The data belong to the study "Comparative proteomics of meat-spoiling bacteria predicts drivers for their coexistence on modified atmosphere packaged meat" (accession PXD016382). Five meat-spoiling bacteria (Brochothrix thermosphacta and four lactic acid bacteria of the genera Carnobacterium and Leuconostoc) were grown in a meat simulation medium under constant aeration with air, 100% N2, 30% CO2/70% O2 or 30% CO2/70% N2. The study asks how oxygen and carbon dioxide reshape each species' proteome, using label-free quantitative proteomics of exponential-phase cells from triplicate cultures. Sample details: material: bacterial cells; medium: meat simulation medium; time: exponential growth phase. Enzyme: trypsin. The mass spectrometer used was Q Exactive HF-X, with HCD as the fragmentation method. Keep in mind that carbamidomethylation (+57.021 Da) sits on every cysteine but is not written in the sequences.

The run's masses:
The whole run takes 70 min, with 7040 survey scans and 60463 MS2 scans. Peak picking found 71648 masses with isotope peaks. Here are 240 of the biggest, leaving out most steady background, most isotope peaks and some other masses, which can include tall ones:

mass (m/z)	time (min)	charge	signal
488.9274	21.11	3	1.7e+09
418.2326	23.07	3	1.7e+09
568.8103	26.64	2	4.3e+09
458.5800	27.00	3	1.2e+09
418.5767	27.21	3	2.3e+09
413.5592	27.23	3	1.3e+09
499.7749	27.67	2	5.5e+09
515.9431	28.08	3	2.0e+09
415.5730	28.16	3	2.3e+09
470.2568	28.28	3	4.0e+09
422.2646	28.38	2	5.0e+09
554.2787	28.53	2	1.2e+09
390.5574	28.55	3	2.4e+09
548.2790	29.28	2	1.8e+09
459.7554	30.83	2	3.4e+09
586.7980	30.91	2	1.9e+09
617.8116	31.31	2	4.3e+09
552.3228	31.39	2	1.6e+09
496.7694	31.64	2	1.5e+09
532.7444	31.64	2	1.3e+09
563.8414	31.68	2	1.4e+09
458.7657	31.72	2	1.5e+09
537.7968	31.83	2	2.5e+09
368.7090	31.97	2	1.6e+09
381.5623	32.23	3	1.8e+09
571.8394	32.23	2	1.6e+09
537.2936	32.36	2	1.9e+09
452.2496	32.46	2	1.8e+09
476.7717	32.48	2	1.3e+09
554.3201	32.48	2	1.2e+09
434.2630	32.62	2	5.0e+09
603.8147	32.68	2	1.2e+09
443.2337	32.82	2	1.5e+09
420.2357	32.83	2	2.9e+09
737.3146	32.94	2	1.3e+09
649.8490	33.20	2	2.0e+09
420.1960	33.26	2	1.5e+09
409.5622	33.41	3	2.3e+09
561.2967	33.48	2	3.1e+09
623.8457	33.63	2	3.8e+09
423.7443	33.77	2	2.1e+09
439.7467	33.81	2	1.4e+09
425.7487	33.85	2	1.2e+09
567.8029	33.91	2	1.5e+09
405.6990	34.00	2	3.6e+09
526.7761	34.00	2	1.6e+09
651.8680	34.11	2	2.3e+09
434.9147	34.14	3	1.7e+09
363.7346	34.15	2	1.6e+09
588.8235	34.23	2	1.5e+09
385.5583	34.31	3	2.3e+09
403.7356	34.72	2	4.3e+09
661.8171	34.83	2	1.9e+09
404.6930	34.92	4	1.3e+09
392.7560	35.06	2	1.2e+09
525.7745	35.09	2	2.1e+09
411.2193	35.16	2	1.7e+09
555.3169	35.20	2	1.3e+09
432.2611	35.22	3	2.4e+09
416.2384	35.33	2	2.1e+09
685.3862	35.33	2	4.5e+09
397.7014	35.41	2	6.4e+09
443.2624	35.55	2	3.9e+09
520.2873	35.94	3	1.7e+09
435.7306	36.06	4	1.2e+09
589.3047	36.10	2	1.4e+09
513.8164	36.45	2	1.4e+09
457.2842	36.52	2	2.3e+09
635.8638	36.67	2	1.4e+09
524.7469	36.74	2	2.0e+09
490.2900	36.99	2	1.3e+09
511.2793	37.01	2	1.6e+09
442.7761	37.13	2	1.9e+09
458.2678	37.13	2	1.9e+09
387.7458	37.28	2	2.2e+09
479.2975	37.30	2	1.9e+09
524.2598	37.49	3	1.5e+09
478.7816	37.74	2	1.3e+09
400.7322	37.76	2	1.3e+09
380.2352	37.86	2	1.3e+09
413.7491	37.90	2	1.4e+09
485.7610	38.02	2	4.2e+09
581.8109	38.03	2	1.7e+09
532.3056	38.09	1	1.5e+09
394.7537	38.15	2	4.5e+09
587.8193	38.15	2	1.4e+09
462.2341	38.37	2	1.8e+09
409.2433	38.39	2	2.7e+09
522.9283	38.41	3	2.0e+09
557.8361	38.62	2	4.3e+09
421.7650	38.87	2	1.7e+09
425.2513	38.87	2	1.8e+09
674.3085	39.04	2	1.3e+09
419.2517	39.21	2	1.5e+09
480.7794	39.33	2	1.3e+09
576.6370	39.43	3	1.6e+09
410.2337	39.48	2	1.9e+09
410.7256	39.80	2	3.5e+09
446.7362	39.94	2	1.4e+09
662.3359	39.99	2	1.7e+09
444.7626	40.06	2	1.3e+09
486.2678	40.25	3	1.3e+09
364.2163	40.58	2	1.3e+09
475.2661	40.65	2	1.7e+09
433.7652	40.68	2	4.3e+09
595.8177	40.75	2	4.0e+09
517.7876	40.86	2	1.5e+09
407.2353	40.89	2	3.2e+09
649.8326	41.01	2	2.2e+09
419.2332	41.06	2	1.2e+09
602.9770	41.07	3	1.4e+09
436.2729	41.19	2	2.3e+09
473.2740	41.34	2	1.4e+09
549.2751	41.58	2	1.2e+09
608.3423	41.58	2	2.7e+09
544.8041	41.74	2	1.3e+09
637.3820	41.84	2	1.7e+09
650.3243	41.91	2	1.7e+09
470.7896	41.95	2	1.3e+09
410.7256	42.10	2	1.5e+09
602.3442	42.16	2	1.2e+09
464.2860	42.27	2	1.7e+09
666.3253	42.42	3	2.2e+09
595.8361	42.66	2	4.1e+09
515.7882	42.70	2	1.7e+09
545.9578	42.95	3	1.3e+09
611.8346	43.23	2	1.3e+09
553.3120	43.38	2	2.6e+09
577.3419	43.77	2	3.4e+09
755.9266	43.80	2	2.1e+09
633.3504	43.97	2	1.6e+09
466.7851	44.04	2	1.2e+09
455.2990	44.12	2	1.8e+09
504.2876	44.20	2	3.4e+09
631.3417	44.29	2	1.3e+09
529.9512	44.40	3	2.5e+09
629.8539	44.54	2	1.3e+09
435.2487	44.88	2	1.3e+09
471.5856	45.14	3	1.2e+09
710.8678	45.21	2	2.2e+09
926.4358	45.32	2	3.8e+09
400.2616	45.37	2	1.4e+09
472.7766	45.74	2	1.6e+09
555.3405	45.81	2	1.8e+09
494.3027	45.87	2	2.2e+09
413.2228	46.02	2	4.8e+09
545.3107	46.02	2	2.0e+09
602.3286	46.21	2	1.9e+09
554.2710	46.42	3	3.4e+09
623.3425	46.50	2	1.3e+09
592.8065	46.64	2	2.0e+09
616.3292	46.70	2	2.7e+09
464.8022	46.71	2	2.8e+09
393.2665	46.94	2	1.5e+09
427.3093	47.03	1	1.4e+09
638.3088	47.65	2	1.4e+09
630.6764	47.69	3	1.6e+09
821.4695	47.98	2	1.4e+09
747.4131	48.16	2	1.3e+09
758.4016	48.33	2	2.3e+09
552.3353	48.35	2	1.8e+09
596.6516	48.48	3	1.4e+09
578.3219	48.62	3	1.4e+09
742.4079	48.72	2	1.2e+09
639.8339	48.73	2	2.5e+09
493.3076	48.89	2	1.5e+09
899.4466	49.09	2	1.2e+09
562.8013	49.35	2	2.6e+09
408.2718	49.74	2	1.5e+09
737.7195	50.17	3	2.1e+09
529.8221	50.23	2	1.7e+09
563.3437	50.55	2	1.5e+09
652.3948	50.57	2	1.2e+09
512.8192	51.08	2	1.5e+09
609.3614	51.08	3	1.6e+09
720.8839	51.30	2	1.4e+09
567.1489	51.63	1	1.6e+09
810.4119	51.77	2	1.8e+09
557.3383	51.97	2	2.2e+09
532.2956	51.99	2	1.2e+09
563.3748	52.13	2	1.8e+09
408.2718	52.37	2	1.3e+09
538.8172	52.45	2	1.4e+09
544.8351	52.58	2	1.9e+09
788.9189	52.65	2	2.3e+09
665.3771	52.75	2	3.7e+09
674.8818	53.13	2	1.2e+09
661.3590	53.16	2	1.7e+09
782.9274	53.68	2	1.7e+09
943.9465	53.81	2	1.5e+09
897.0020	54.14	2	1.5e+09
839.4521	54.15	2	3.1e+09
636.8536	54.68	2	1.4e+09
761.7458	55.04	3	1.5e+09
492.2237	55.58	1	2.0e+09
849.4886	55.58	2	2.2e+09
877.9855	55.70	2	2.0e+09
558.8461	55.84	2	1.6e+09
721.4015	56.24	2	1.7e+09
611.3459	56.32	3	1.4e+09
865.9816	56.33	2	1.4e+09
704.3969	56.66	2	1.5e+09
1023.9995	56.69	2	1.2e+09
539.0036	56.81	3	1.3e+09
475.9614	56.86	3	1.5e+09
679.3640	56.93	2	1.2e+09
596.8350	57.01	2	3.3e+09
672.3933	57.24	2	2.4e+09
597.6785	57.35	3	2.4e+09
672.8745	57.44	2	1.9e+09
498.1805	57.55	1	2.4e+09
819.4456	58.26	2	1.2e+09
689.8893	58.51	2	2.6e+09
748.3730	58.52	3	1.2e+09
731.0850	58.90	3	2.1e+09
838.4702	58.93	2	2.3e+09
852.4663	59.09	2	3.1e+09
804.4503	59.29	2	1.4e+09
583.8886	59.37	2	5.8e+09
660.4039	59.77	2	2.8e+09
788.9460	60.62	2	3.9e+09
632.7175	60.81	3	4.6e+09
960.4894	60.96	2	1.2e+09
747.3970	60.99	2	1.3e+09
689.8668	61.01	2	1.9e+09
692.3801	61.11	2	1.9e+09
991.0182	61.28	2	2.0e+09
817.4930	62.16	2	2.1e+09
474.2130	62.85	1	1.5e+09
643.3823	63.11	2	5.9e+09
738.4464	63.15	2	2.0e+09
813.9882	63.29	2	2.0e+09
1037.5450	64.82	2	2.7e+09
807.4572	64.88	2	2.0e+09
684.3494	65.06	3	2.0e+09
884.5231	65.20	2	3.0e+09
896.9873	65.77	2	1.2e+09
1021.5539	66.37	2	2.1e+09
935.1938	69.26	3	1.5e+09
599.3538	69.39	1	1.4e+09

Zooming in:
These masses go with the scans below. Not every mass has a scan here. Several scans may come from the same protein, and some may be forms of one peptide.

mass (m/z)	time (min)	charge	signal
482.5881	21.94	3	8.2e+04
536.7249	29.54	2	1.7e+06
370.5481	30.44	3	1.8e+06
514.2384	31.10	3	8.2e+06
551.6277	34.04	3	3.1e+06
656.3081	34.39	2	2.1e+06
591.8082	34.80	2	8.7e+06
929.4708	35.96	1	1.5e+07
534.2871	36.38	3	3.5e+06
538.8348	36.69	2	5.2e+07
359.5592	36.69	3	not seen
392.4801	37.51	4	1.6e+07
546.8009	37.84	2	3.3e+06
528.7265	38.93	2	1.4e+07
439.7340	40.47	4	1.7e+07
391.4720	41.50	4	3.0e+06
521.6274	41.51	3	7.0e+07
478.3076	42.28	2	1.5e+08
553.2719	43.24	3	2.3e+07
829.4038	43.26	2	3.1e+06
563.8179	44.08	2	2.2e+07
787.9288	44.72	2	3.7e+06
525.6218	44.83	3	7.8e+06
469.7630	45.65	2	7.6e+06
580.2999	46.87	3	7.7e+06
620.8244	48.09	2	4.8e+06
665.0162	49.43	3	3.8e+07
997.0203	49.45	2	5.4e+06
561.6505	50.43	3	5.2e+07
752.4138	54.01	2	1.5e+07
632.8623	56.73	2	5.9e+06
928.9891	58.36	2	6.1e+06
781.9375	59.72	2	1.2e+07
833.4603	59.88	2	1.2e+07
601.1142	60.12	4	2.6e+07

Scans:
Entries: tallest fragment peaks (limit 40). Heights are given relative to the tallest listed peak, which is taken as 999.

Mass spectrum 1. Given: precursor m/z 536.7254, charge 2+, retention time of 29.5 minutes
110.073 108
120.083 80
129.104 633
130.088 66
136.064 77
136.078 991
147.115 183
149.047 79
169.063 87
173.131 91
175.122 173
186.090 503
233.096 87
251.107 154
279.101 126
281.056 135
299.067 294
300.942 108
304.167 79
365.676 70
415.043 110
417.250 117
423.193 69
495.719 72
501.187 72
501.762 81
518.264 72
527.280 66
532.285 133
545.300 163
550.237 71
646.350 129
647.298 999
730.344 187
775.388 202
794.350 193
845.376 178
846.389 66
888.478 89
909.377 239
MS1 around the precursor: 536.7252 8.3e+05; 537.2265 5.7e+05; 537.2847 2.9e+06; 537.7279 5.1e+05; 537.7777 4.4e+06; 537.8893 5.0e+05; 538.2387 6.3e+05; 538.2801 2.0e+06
Match: YDM(+15.99)DDIER - 0.99
Protein: Glutamyl-tRNA reductase (hemA, A0A1D2KTM0)
Annotation: imm(Y) 136.078, y1 175.122, a2 251.107, b2 279.101, y2 304.167, y3 417.250, y4 532.285, y6-CH4SO 730.344, y6 794.350, y7-CH4SO 845.376, y7 909.377

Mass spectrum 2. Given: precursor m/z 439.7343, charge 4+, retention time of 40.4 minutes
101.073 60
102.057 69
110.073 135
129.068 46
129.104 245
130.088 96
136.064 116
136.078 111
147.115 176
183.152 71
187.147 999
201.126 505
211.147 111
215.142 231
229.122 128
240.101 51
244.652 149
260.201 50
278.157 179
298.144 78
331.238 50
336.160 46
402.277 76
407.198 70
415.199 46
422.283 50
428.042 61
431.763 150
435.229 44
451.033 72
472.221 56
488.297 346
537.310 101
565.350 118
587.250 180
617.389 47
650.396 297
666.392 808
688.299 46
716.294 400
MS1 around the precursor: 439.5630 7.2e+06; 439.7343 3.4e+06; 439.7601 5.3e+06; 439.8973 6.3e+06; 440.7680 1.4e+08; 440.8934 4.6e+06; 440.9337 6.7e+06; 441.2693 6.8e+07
Match: QQAYSHLLIHDAMTK - 0.60
Protein: 16S rRNA (cytosine(967)-C(5))-methyltransferase (CNY62_11780, A0A1D2LEB1), if the peptide is right
Annotation: a1 101.073, imm(H) 110.073, y1-NH3 130.088, imm(Y) 136.078, y1 147.115, b2-NH3 240.101, prec-H2O++++ 435.229

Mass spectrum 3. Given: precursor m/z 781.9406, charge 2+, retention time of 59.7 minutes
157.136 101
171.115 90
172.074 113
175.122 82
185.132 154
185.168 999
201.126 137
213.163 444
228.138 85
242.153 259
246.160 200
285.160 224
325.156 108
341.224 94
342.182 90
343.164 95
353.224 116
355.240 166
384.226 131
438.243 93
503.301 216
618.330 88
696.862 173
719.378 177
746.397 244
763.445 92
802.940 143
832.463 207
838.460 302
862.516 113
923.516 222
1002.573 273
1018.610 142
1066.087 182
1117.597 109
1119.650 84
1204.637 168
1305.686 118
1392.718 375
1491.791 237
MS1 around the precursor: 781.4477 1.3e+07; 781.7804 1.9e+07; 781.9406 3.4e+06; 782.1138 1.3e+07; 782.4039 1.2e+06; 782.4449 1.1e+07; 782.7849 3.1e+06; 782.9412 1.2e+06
Match: EVNTTGVVLNELFK - 0.90
Protein: Glutamyl-tRNA reductase (hemA, A0A1D2KTM0)
Annotation: a2 201.126, b3-H2O 325.156, b3 343.164, y6 763.445, y7 862.516, y9 1018.610, y10 1119.650
Likely co-fragmented peptide: VLNGLGIAIVSTSEGVITDKEAR [z=3] - y1 175.122, b2 213.163, y2 246.160, b4 384.226, y4 503.301, y5 618.330, y6 719.378, y7 832.463, y10 1117.597, y11 1204.637, y12 1305.686, y13 1392.718, y14 1491.791

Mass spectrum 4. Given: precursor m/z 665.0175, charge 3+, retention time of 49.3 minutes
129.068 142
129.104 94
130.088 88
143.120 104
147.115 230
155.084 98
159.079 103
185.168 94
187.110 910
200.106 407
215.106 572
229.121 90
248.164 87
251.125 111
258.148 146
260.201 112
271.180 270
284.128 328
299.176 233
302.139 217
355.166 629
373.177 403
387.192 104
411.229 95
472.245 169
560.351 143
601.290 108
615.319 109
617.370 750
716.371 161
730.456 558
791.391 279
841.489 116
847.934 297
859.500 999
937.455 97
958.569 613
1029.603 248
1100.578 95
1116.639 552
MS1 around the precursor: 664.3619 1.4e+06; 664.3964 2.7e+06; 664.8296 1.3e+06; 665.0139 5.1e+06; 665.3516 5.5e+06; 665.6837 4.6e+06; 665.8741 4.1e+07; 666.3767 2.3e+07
Match: AGAVIGTDHAAEAITGFYTK - 0.99
Protein: NH(3)-dependent NAD(+) synthetase (nadE, A0A1D2LV42)
Annotation: b2 129.068, y1-H2O 129.104, y1-NH3 130.088, y1 147.115, b3 200.106, y2 248.164, a4 271.180, b4 299.176, IGTD internal 387.192, y3 411.229, y5 615.319, y6 716.371, y15++ 791.391, y16++ 847.934, y10 1100.578
Likely co-fragmented peptide: DVSAVELGSNVIK [z=2] - b2 215.106, y2 260.201, b3 302.139, b4 373.177, b5 472.245, y5 560.351, b6 601.290, y6 617.370, y7 730.456, y8 859.500, y9 958.569, y10 1029.603, y11 1116.639

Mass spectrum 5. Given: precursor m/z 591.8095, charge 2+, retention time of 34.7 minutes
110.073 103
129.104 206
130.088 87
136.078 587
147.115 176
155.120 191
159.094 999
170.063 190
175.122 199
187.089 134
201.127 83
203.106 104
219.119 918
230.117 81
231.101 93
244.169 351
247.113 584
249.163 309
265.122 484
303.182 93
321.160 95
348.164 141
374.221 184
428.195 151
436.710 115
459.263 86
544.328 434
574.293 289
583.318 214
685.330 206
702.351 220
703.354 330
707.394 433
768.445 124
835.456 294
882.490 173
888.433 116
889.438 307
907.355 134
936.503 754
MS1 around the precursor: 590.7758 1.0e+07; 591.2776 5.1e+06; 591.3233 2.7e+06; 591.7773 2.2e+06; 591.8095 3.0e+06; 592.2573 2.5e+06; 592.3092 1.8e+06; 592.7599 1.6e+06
Match: M(+15.99)VTQYGIAGAR - 0.99
Protein: NH(3)-dependent NAD(+) synthetase (nadE, A0A1D2LV42)
Annotation: imm(Y) 136.078, y1 175.122, VT internal 201.127, a2 219.119, TQ internal 230.117, b2 247.113, y3 303.182, b3 348.164, y4 374.221, y6 544.328, y7 707.394, y8 835.456, y9 936.503
Likely co-fragmented peptide: EYWQDNTPK [z=2] - y1 147.115, y2 244.169, y4 459.263, y5 574.293, y6 702.351, y7 888.433

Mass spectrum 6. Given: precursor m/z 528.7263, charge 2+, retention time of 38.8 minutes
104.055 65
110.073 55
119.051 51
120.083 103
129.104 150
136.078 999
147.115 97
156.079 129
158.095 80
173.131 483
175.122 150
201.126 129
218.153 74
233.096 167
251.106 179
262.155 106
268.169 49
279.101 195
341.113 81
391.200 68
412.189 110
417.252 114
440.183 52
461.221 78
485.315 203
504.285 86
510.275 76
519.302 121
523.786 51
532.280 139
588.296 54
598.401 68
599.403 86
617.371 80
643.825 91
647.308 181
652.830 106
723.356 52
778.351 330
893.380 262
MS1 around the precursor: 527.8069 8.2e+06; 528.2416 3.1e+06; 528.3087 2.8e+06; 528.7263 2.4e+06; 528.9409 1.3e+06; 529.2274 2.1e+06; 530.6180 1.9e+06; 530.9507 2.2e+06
Against scan 1, the neutral mass is about 16.00 Da lighter. Shared peaks include that scan's b2, y1, y3 and y4. Shifted by that mass: that scan's y6 to 778.351, y7 to 893.380.
Match: YDMDDIER - 0.99
Protein: Glutamyl-tRNA reductase (hemA, A0A1D2KTM0)
Annotation: imm(M) 104.055, imm(Y) 136.078, y1-NH3 158.095, y1 175.122, a2 251.106, b2 279.101, y3 417.252, y4 532.280, y5 647.308, y6 778.351, y7 893.380

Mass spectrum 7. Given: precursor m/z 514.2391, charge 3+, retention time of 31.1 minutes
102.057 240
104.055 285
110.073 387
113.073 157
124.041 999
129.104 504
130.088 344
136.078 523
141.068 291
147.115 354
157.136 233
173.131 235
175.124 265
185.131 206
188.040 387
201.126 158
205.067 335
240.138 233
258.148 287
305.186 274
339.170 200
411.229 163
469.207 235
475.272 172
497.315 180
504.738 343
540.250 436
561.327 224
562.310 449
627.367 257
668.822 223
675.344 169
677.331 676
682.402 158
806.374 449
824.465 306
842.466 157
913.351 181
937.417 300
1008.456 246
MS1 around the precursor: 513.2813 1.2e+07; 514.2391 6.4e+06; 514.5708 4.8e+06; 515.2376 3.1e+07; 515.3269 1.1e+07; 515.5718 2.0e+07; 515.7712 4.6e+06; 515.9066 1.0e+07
Match: no peptide assigned

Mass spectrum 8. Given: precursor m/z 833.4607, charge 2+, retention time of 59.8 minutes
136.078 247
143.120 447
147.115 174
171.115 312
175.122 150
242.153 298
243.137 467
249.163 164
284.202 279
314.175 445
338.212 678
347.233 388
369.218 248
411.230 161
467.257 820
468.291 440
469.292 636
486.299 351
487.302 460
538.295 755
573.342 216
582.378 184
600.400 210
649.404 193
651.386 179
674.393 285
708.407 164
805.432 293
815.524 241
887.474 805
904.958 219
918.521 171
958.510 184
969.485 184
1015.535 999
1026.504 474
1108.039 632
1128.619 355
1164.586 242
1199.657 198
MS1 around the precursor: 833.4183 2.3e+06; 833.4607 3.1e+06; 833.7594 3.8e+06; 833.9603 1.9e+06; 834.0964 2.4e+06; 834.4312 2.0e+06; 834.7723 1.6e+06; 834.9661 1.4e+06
Match: (-17.03)-QLLEALGAPEHLYTK - 0.99
Protein: NH(3)-dependent NAD(+) synthetase (nadE, A0A1D2LV42)
Annotation: imm(Y) 136.078, y1 147.115, ALG internal 242.153, LEA internal 314.175, b3 338.212, y3 411.230, b4 467.257, b5 538.295, b6 651.386, b7 708.407, y7 887.474, y8 958.510, y9 1015.535, y10 1128.619, y11 1199.657
Likely co-fragmented peptide: GIIYNEFIDREDDIMTGIVER [z=3] - b2 171.115, y1 175.122, b3 284.202, y5 573.342, y6 674.393, y7 805.432, y8 918.521

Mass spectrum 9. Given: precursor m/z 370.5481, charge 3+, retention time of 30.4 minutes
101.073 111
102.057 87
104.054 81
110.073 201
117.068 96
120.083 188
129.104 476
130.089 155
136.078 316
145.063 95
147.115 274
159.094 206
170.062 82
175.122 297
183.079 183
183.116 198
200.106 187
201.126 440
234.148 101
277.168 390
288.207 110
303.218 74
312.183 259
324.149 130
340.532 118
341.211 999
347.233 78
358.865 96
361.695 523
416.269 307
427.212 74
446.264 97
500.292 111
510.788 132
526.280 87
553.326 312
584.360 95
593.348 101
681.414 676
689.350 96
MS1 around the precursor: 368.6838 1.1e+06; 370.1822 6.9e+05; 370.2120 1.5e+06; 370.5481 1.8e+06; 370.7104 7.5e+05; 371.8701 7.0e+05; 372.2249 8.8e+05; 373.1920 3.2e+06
Match: QGHEVTAIVR - 0.40
Protein: NADH-flavin reductase (BTBSAS_80018, A0A1D2KRD8), if the peptide is right
Annotation: a1 101.073, imm(H) 110.073, y1 175.122

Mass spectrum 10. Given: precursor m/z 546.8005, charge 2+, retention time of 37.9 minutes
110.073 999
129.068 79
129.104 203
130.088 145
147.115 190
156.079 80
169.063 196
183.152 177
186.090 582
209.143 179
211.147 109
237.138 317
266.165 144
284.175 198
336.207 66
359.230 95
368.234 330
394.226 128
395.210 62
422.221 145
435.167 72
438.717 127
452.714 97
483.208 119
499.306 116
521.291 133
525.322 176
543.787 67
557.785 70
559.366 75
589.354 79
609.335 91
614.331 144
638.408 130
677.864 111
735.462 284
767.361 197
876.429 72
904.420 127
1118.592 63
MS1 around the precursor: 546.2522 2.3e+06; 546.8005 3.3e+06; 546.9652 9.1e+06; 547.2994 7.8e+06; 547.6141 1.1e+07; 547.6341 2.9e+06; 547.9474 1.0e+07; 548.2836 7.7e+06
Match: (-17.03)-QGHEVTAIVR - 0.90
Protein: NADH-flavin reductase (BTBSAS_80018, A0A1D2KRD8)
Annotation: imm(H) 110.073, b2 169.063, b4 435.167, y5 559.366

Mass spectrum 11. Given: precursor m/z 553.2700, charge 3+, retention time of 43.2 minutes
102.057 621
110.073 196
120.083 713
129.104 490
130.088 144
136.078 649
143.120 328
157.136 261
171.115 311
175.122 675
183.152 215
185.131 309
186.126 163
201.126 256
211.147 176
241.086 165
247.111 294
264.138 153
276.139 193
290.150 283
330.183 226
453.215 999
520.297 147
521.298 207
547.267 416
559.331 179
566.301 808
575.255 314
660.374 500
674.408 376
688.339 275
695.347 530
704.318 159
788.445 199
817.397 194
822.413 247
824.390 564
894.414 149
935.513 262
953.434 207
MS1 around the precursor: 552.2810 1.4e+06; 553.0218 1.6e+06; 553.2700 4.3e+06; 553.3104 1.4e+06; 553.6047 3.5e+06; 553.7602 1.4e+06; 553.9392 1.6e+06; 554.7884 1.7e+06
Match: QYGKDIEEELYDR - 0.99
Protein: 16S rRNA (cytosine(967)-C(5))-methyltransferase (CNY62_11780, A0A1D2LEB1)
Annotation: imm(E) 102.057, imm(Y) 136.078, y1 175.122, GK internal 186.126, a2 264.138, y2 290.150, y3 453.215, prec-H2O+++ 547.267, y4 566.301, b5-NH3 575.255, b6-NH3 688.339, y5 695.347, y6 824.390, y7 953.434

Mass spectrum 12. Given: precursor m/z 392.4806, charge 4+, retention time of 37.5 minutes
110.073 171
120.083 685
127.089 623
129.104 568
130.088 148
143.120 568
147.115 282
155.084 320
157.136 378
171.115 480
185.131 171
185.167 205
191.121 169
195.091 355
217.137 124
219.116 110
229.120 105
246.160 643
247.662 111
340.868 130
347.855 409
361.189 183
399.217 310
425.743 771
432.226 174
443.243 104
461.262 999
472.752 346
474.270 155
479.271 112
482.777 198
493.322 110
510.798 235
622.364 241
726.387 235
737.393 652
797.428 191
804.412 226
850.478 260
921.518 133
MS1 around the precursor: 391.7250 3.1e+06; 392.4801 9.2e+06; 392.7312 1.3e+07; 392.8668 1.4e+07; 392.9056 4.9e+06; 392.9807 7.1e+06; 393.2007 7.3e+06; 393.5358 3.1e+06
Match: LGHTIIKPFQADAR - 0.90
Protein: 16S rRNA (cytosine(967)-C(5))-methyltransferase (CNY62_11780, A0A1D2LEB1)
Annotation: imm(H) 110.073, imm(F) 120.083, a2 143.120, b2 171.115, y2 246.160, y3 361.189, y4 432.226, y7 804.412

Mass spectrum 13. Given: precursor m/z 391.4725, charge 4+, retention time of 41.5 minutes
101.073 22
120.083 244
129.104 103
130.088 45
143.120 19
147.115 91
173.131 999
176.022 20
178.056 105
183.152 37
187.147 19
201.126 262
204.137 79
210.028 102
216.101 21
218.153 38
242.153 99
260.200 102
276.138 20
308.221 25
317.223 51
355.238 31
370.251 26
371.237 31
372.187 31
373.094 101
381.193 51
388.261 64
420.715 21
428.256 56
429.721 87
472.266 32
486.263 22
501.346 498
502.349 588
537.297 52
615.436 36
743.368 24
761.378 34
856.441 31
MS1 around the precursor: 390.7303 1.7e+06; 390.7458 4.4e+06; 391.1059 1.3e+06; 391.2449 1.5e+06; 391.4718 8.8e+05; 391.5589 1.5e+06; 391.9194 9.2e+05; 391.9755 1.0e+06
Match: SQAHHISPIFQIGK - 0.99
Protein: 50S RNA-binding protein (yqeI, A0A1D2LFP2)
Annotation: imm(Q) 101.073, imm(F) 120.083, y1-H2O 129.104, y1-NH3 130.088, y1 147.115, y2 204.137, b2 216.101, y3 317.223, b7-H2O++ 372.187, b7++ 381.193, b8-H2O++ 420.715, y4-NH3 428.256, b8++ 429.721, b9++ 486.263, b7-H2O 743.368, b7 761.378

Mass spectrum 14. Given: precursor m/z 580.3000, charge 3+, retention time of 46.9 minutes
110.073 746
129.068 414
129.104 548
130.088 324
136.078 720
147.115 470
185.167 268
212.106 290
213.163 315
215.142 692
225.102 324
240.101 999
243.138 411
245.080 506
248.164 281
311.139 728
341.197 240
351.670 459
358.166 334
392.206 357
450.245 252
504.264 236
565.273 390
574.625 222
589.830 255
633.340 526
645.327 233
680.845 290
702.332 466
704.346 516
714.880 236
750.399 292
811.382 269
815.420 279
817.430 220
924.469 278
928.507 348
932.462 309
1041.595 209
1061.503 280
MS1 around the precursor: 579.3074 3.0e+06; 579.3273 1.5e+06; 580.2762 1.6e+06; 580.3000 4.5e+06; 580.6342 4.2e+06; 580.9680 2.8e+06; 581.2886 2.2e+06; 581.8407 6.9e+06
Match: (-17.03)-QQAYSHLLIHDAMTK - 0.99
Protein: 16S rRNA (cytosine(967)-C(5))-methyltransferase (CNY62_11780, A0A1D2LEB1)
Annotation: imm(H) 110.073, y1-H2O 129.104, y1-NH3 130.088, imm(Y) 136.078, y1 147.115, a2 212.106, SH internal 225.102, b2 240.101, y2 248.164, b3 311.139, y6++ 351.670, y4 450.245, y5 565.273, prec-NH3+++ 574.625, y10++ 589.830, y11++ 633.340, b11++ 645.327, b12++ 680.845, y6 702.332, y12++ 714.880, y13++ 750.399, b7 811.382, y7 815.420, b8 924.469, y8 928.507, y9 1041.595

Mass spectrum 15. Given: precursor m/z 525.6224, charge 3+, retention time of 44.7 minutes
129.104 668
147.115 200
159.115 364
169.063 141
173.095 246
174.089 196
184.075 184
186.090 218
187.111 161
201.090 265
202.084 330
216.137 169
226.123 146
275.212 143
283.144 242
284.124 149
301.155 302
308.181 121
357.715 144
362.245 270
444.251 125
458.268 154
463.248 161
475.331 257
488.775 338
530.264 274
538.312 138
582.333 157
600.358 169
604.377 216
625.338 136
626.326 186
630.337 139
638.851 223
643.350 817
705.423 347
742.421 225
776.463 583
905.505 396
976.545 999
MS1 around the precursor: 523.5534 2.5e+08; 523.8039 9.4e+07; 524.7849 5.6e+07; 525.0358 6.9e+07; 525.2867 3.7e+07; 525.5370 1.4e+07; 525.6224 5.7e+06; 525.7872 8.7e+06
Match: NADPILDVHPQISR - 0.60
Protein: Glutamyl-tRNA reductase (hemA, A0A1D2KTM0), if the peptide is right
Annotation: b2-NH3 169.063, b2 186.090, y5-H2O 582.333, y5 600.358

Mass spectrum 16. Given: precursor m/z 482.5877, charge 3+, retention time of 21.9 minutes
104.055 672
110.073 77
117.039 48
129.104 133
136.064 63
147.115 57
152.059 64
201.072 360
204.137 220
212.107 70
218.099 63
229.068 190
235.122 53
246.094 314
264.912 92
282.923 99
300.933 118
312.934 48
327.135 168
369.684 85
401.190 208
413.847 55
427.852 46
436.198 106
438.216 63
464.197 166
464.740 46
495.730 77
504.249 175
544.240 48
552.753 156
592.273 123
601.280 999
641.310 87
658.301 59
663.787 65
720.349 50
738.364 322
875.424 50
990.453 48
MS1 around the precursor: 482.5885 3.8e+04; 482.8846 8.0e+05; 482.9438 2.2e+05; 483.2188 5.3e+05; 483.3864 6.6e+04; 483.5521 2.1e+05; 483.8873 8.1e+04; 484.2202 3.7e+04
Match: no reliable match

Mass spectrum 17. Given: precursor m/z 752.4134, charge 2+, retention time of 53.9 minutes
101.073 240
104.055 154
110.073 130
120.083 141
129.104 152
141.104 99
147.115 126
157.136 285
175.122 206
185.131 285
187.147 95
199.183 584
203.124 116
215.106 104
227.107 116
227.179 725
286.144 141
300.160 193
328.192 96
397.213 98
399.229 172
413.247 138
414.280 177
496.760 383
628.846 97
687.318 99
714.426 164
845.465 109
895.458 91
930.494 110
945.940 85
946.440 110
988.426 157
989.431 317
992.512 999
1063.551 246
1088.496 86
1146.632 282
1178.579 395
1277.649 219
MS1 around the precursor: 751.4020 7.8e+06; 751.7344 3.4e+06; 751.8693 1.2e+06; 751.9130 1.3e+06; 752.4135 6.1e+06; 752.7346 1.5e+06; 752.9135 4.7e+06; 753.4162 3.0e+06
Match: ILVDAPCSGFGVIR - 0.90
Protein: 16S rRNA (cytosine(967)-C(5))-methyltransferase (CNY62_11780, A0A1D2LEB1)
Annotation: imm(F) 120.083, y1 175.122, a2 199.183, VD internal 215.106, b2 227.179, VDA internal 286.144, LVD internal 328.192, LVDA internal 399.229, y9++ 496.760, y8 895.458, y9 992.512, y10 1063.551, y11 1178.579, y12 1277.649

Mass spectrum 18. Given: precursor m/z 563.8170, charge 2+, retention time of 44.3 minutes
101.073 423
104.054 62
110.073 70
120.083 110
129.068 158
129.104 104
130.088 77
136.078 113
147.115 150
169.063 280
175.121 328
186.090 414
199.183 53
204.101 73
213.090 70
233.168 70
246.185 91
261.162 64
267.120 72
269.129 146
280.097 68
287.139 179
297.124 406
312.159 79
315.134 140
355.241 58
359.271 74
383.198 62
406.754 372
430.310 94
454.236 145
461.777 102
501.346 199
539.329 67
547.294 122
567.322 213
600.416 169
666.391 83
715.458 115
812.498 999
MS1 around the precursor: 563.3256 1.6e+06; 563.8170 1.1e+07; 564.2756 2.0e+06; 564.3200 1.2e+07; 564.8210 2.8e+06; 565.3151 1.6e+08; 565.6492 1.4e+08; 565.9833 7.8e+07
Match: EGQPDVAALVK - 0.99
Protein: 16S rRNA (cytosine(967)-C(5))-methyltransferase (CNY62_11780, A0A1D2LEB1)
Annotation: imm(Q) 101.073, y1-H2O 129.104, y1-NH3 130.088, y1 147.115, b2-H2O 169.063, GQ internal 186.090, PD internal 213.090, y2 246.185, a3 287.139, b3-H2O 297.124, PDV internal 312.159, b3 315.134, VAAL internal 355.241, y3 359.271, PDVA internal 383.198, y8++ 406.754, y4 430.310, PDVAA internal 454.236, y9-H2O++ 461.777, y5 501.346, PDVAAL internal 567.322, y6 600.416, y8 812.498

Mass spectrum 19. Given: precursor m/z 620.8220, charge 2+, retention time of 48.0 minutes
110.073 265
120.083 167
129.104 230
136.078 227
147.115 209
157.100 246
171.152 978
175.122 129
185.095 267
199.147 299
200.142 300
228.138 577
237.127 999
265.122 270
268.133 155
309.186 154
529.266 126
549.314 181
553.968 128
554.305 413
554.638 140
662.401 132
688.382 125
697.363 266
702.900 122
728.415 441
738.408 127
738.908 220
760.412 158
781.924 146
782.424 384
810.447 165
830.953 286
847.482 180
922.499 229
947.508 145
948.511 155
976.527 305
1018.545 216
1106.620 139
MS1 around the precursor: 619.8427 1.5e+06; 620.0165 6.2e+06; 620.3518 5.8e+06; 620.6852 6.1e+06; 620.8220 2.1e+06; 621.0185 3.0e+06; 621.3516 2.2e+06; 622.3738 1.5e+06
Match: TYENAISLAMK - 0.90
Protein: Glutamyl-tRNA reductase (hemA, A0A1D2KTM0)
Annotation: y1-H2O 129.104, imm(Y) 136.078, y1 147.115, a2 237.127, b2 265.122, y5 549.314, y6 662.401, y8 847.482, y9 976.527
Likely co-fragmented peptide: VVPSTTAAIAHIAQYSTK [z=3] - b2 199.147, y6 697.363, y7 810.447, y8 947.508, y9 1018.545

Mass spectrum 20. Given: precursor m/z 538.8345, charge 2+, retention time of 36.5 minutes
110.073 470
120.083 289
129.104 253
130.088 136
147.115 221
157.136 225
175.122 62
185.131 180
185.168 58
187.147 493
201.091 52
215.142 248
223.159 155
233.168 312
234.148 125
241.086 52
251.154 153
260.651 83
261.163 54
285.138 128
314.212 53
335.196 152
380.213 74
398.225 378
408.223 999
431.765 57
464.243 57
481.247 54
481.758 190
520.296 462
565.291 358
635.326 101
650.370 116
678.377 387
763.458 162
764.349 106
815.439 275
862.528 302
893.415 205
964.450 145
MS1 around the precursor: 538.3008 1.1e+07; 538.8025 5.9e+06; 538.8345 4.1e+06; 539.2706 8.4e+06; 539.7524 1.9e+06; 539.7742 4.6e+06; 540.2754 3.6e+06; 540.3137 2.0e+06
Match: TIVLYRPSK - 0.99
Protein: 50S RNA-binding protein (yqeI, A0A1D2LFP2)
Annotation: y1-H2O 129.104, y1-NH3 130.088, y1 147.115, a2 187.147, b2 215.142, y2 234.148, b3 314.212, y7++ 431.765, y5 650.370, y6 763.458, y7 862.528
Likely co-fragmented peptide: LFHITETSK [z=2] - b2 261.163, y3 335.196, b3 398.225, y4 464.243, y5 565.291, y6 678.377, y7 815.439

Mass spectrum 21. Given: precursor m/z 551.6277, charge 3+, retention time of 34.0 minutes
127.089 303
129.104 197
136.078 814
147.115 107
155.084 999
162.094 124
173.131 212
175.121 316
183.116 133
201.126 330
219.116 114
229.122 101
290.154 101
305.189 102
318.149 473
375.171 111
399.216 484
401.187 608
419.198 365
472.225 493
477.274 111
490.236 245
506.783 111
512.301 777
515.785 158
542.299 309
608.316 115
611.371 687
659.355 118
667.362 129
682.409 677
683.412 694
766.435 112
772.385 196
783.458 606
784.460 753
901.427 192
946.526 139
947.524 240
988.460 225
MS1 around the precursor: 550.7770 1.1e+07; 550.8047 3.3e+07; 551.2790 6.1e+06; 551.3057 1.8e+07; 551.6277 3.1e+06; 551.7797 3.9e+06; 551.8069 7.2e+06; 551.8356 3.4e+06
Match: no peptide assigned

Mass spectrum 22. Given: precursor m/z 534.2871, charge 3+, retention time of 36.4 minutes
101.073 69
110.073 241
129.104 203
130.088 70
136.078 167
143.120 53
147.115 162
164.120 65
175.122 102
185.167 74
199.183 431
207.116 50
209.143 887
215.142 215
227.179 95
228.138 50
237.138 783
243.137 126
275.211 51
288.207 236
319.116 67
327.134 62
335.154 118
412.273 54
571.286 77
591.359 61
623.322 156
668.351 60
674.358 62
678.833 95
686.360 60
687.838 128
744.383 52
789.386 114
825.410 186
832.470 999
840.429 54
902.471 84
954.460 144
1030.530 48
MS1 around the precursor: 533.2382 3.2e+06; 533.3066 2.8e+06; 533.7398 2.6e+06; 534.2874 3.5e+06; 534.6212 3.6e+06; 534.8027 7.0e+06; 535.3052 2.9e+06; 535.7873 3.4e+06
Match: LIESQQLDMMHKK - 0.99
Protein: Glutamyl-tRNA reductase (hemA, A0A1D2KTM0)
Annotation: imm(Q) 101.073, imm(H) 110.073, y1-H2O 129.104, y1-NH3 130.088, y1 147.115, a2 199.183, b2 227.179, y2 275.211, y3 412.273, y9-NH3++ 571.286, y10++ 623.322, y5 674.358, y11-H2O++ 678.833, y11++ 687.838, y12++ 744.383, y6 789.386, y7 902.471, y8 1030.530

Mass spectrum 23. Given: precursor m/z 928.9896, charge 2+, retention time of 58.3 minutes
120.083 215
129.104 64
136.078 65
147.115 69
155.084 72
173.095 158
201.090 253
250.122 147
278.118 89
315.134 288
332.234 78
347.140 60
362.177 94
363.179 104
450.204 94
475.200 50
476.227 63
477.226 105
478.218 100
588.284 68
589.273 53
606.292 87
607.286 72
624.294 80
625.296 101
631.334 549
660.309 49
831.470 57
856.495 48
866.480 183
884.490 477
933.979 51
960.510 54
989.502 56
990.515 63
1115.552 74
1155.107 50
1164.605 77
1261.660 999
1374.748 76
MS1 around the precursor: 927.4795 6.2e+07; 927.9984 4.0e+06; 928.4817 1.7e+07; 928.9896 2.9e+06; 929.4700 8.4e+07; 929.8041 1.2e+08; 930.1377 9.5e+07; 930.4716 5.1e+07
Match: TVSAEAETKIESWYLK picked at isotope +2 - 0.45
Protein: NH(3)-dependent NAD(+) synthetase (nadE, A0A1D2LV42), if the peptide is right
Annotation: imm(Y) 136.078, y1 147.115

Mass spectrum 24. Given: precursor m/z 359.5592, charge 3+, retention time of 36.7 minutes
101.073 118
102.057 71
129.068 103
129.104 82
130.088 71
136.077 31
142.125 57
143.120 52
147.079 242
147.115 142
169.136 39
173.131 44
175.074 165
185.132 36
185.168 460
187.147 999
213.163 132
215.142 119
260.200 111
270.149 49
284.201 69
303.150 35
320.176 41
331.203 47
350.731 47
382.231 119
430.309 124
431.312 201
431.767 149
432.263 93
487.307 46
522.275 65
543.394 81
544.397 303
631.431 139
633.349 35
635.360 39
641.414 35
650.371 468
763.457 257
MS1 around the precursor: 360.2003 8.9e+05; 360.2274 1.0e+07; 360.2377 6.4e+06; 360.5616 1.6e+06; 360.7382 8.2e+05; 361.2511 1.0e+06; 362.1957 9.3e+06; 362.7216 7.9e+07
The same neutral mass as scan 20, in a different charge state and at about the same time. The peaks in common include scan 20's b2, y1, y5, y6 and y7++.
Match: TIVLYRPSK - 0.99
Protein: 50S RNA-binding protein (yqeI, A0A1D2LFP2)
Annotation: y1-H2O 129.104, y1-NH3 130.088, imm(Y) 136.077, y1 147.115, IV-CO internal 185.168, a2 187.147, IV internal 213.163, b2 215.142, YR internal 320.176, y3 331.203, y6++ 382.231, y7++ 431.767, y4 487.307, y5-NH3 633.349, y5 650.371, y6 763.457

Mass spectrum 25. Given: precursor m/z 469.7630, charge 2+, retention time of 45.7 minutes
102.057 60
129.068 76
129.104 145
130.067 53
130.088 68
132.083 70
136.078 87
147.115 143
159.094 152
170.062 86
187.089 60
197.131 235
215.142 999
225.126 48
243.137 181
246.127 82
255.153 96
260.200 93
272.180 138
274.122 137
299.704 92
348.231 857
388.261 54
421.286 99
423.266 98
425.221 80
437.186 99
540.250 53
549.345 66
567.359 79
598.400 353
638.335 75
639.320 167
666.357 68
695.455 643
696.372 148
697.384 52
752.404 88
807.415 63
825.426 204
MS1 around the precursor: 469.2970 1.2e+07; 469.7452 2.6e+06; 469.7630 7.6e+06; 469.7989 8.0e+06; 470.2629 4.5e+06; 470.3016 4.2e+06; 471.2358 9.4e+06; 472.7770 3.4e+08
Match: IESWYLK - 0.90
Protein: NH(3)-dependent NAD(+) synthetase (nadE, A0A1D2LV42)
Annotation: imm(E) 102.057, y1-H2O 129.104, y1-NH3 130.088, imm(Y) 136.078, y1 147.115, imm(W) 159.094, a2 215.142, b2-H2O 225.126, b2 243.137, y2 260.200, y3 423.266, SWY internal 437.186, y6-H2O 807.415, y6 825.426

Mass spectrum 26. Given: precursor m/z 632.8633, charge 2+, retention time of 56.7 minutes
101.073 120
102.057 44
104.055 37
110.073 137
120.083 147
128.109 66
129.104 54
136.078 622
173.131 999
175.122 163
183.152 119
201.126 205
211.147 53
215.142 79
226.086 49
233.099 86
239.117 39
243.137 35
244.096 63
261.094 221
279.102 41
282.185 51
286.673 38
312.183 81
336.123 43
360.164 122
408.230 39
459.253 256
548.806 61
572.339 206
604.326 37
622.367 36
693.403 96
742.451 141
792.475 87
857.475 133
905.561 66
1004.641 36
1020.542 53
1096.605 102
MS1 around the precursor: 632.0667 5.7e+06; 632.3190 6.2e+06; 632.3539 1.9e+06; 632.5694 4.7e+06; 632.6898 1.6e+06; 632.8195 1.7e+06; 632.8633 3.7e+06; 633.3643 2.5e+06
Match: MEVLVATINFK - 0.99
Protein: Glutamyl-tRNA reductase (hemA, A0A1D2KTM0)
Annotation: imm(E) 102.057, imm(M) 104.055, imm(F) 120.083, y1-H2O 129.104, a2 233.099, b2 261.094, b3 360.164, y3 408.230, y5 622.367, y6 693.403, y7 792.475, y8 905.561

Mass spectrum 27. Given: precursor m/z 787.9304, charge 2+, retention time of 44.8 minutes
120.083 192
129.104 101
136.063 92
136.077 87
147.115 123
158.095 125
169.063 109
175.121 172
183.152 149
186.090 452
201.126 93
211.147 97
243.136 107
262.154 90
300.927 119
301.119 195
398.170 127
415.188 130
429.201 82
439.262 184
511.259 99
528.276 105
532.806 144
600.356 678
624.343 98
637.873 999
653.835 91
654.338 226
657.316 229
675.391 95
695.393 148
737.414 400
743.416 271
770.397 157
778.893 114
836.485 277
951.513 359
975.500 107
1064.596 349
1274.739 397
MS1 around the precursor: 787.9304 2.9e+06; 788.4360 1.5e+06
Match: NADPILDVHPQISR - 0.99
Protein: Glutamyl-tRNA reductase (hemA, A0A1D2KTM0)
Annotation: a2 158.095, b2-NH3 169.063, y1 175.121, PI-CO internal 183.152, b2 186.090, IS internal 201.126, PI internal 211.147, y2 262.154, b3 301.119, b4 398.170, DPIL internal 439.262, b5 511.259, y9++ 532.806, y5 600.356, b6 624.343, y11++ 637.873, PILDVH internal 675.391, y12++ 695.393, y6 737.414, y7 836.485, y8 951.513, b9 975.500, y9 1064.596, y11 1274.739

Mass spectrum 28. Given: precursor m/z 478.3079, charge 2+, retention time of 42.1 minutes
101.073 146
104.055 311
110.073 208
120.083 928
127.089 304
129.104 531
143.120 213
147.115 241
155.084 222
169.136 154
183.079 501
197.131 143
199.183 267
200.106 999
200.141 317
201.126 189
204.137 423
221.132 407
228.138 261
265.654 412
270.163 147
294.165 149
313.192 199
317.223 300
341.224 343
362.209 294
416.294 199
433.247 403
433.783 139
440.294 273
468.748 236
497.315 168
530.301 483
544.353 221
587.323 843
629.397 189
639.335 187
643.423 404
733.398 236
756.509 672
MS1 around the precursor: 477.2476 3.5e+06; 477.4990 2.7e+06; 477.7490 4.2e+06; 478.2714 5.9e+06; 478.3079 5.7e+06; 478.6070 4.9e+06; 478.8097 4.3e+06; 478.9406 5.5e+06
Match: AQLVQVIGK - 0.99
Protein: 50S RNA-binding protein (yqeI, A0A1D2LFP2)
Annotation: imm(Q) 101.073, y1-H2O 129.104, y1 147.115, b2-NH3 183.079, b2 200.106, y2 204.137, b3 313.192, y3 317.223, QLV internal 341.224, y4 416.294, LVQV internal 440.294, y5 544.353, y6 643.423, y7 756.509
Likely co-fragmented peptide: AKDITFGIGPAGTGK [z=3] - b2 200.141, y4 362.209, y5 433.247, y6 530.301, y7 587.323, b7 733.398

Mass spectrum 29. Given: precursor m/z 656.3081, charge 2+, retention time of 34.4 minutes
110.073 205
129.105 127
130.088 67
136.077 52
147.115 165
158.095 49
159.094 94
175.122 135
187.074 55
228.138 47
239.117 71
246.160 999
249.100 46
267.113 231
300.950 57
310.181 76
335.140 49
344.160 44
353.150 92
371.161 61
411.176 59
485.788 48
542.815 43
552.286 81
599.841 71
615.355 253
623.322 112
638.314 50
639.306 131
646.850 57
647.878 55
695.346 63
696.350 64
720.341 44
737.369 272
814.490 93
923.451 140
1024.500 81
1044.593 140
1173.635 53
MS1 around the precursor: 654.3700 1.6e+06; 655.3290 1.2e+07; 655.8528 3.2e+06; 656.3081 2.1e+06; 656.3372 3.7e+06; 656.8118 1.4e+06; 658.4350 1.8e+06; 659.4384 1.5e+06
Match: EGTTWNANQYK - 0.90
Protein: N-acetylmuramidase (CNY62_10145, A0A1D2KAA4)
Annotation: y1-H2O 129.105, y1-NH3 130.088, imm(Y) 136.077, y1 147.115, imm(W) 159.094, b2 187.074, y2 310.181, b4-H2O 371.161, y4 552.286, y5 623.322, y6-NH3 720.341, y6 737.369, y7 923.451, y8 1024.500

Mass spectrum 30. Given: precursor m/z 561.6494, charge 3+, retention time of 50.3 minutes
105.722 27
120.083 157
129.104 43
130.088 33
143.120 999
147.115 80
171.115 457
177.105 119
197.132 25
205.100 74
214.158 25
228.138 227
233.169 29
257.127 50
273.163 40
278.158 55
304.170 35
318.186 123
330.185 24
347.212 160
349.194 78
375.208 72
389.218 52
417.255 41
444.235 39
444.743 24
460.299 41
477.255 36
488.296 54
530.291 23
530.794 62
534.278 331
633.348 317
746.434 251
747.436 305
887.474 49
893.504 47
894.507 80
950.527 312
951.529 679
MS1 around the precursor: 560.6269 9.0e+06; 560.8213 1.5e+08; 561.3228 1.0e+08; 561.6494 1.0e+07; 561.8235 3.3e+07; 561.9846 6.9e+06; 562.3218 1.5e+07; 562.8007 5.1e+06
Match: QLLEALGAPEHLYTK - 0.60
Protein: NH(3)-dependent NAD(+) synthetase (nadE, A0A1D2LV42), if the peptide is right
Annotation: y1-NH3 130.088, y1 147.115, a2 214.158, y7++ 444.235, y7 887.474, b9 893.504

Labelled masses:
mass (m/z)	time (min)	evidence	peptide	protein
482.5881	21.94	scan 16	unknown	-
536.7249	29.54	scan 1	YDM(+15.99)DDIER	hemA
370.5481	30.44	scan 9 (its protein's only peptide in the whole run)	QGHEVTAIVR (only a guess)	NADH-flavin reductase (A0A1D2KRD8), if the peptide is right (rests on one peptide)
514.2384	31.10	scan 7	unknown	-
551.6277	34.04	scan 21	unknown	-
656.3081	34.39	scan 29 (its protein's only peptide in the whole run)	EGTTWNANQYK	N-acetylmuramidase (A0A1D2KAA4) (rests on one peptide)
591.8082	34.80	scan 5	M(+15.99)VTQYGIAGAR	nadE
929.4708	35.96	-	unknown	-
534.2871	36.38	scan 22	LIESQQLDMMHKK	hemA
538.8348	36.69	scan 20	TIVLYRPSK	yqeI
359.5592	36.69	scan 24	TIVLYRPSK	yqeI
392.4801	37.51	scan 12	LGHTIIKPFQADAR	16S rRNA (cytosine(967)-C(5))-methyltransferase (A0A1D2LEB1)
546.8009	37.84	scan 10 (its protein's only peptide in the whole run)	(-17.03)-QGHEVTAIVR	NADH-flavin reductase (A0A1D2KRD8) (rests on one peptide)
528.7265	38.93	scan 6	YDMDDIER	hemA
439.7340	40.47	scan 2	QQAYSHLLIHDAMTK (uncertain)	16S rRNA (cytosine(967)-C(5))-methyltransferase (A0A1D2LEB1), if the peptide is right
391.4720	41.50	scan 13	SQAHHISPIFQIGK	yqeI
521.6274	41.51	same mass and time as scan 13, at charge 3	SQAHHISPIFQIGK	yqeI
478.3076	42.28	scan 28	AQLVQVIGK	yqeI
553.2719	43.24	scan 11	QYGKDIEEELYDR	16S rRNA (cytosine(967)-C(5))-methyltransferase (A0A1D2LEB1)
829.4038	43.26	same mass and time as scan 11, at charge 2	QYGKDIEEELYDR	16S rRNA (cytosine(967)-C(5))-methyltransferase (A0A1D2LEB1)
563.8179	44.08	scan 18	EGQPDVAALVK	16S rRNA (cytosine(967)-C(5))-methyltransferase (A0A1D2LEB1)
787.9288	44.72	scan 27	NADPILDVHPQISR	hemA
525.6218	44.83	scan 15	NADPILDVHPQISR (uncertain)	hemA, if the peptide is right
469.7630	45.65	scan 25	IESWYLK	nadE
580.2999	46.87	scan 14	(-17.03)-QQAYSHLLIHDAMTK	16S rRNA (cytosine(967)-C(5))-methyltransferase (A0A1D2LEB1)
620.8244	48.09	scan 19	TYENAISLAMK	hemA
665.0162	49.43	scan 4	AGAVIGTDHAAEAITGFYTK	nadE
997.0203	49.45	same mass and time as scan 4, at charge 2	AGAVIGTDHAAEAITGFYTK	nadE
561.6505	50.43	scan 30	QLLEALGAPEHLYTK (uncertain)	nadE, if the peptide is right
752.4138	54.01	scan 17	ILVDAPCSGFGVIR	16S rRNA (cytosine(967)-C(5))-methyltransferase (A0A1D2LEB1)
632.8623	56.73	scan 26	MEVLVATINFK	hemA
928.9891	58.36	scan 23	TVSAEAETKIESWYLK picked at isotope +2 (only a guess)	nadE, if the peptide is right
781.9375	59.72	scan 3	EVNTTGVVLNELFK	hemA
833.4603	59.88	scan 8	(-17.03)-QLLEALGAPEHLYTK	nadE
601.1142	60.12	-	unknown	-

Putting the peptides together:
- Scans 1, 3, 6, 19, 22, 26 and 27: 6 peptides of Glutamyl-tRNA reductase (hemA, A0A1D2KTM0). These scans cover residues 1-11, 130-143, 172-184, 217-227 and 281-302 of its 430 residues. Scan 15 may belong here too.
- Scans 4, 5, 8 and 25: 4 peptides of NH(3)-dependent NAD(+) synthetase (nadE, A0A1D2LV42). These scans cover residues 142-172, 193-207 and 250-256 of its 274 residues. Scans 23 and 30 may belong here too.
- Scans 11, 12, 14, 17 and 18: 5 peptides of 16S rRNA (cytosine(967)-C(5))-methyltransferase (CNY62_11780, A0A1D2LEB1). These scans cover residues 21-35, 130-140 and 301-341 of its 445 residues. Scan 2 may belong here too.
- Scans 13, 20, 24 and 28: 3 peptides of 50S RNA-binding protein (yqeI, A0A1D2LFP2). These scans cover residues 12-25 and 71-88 of its 97 residues.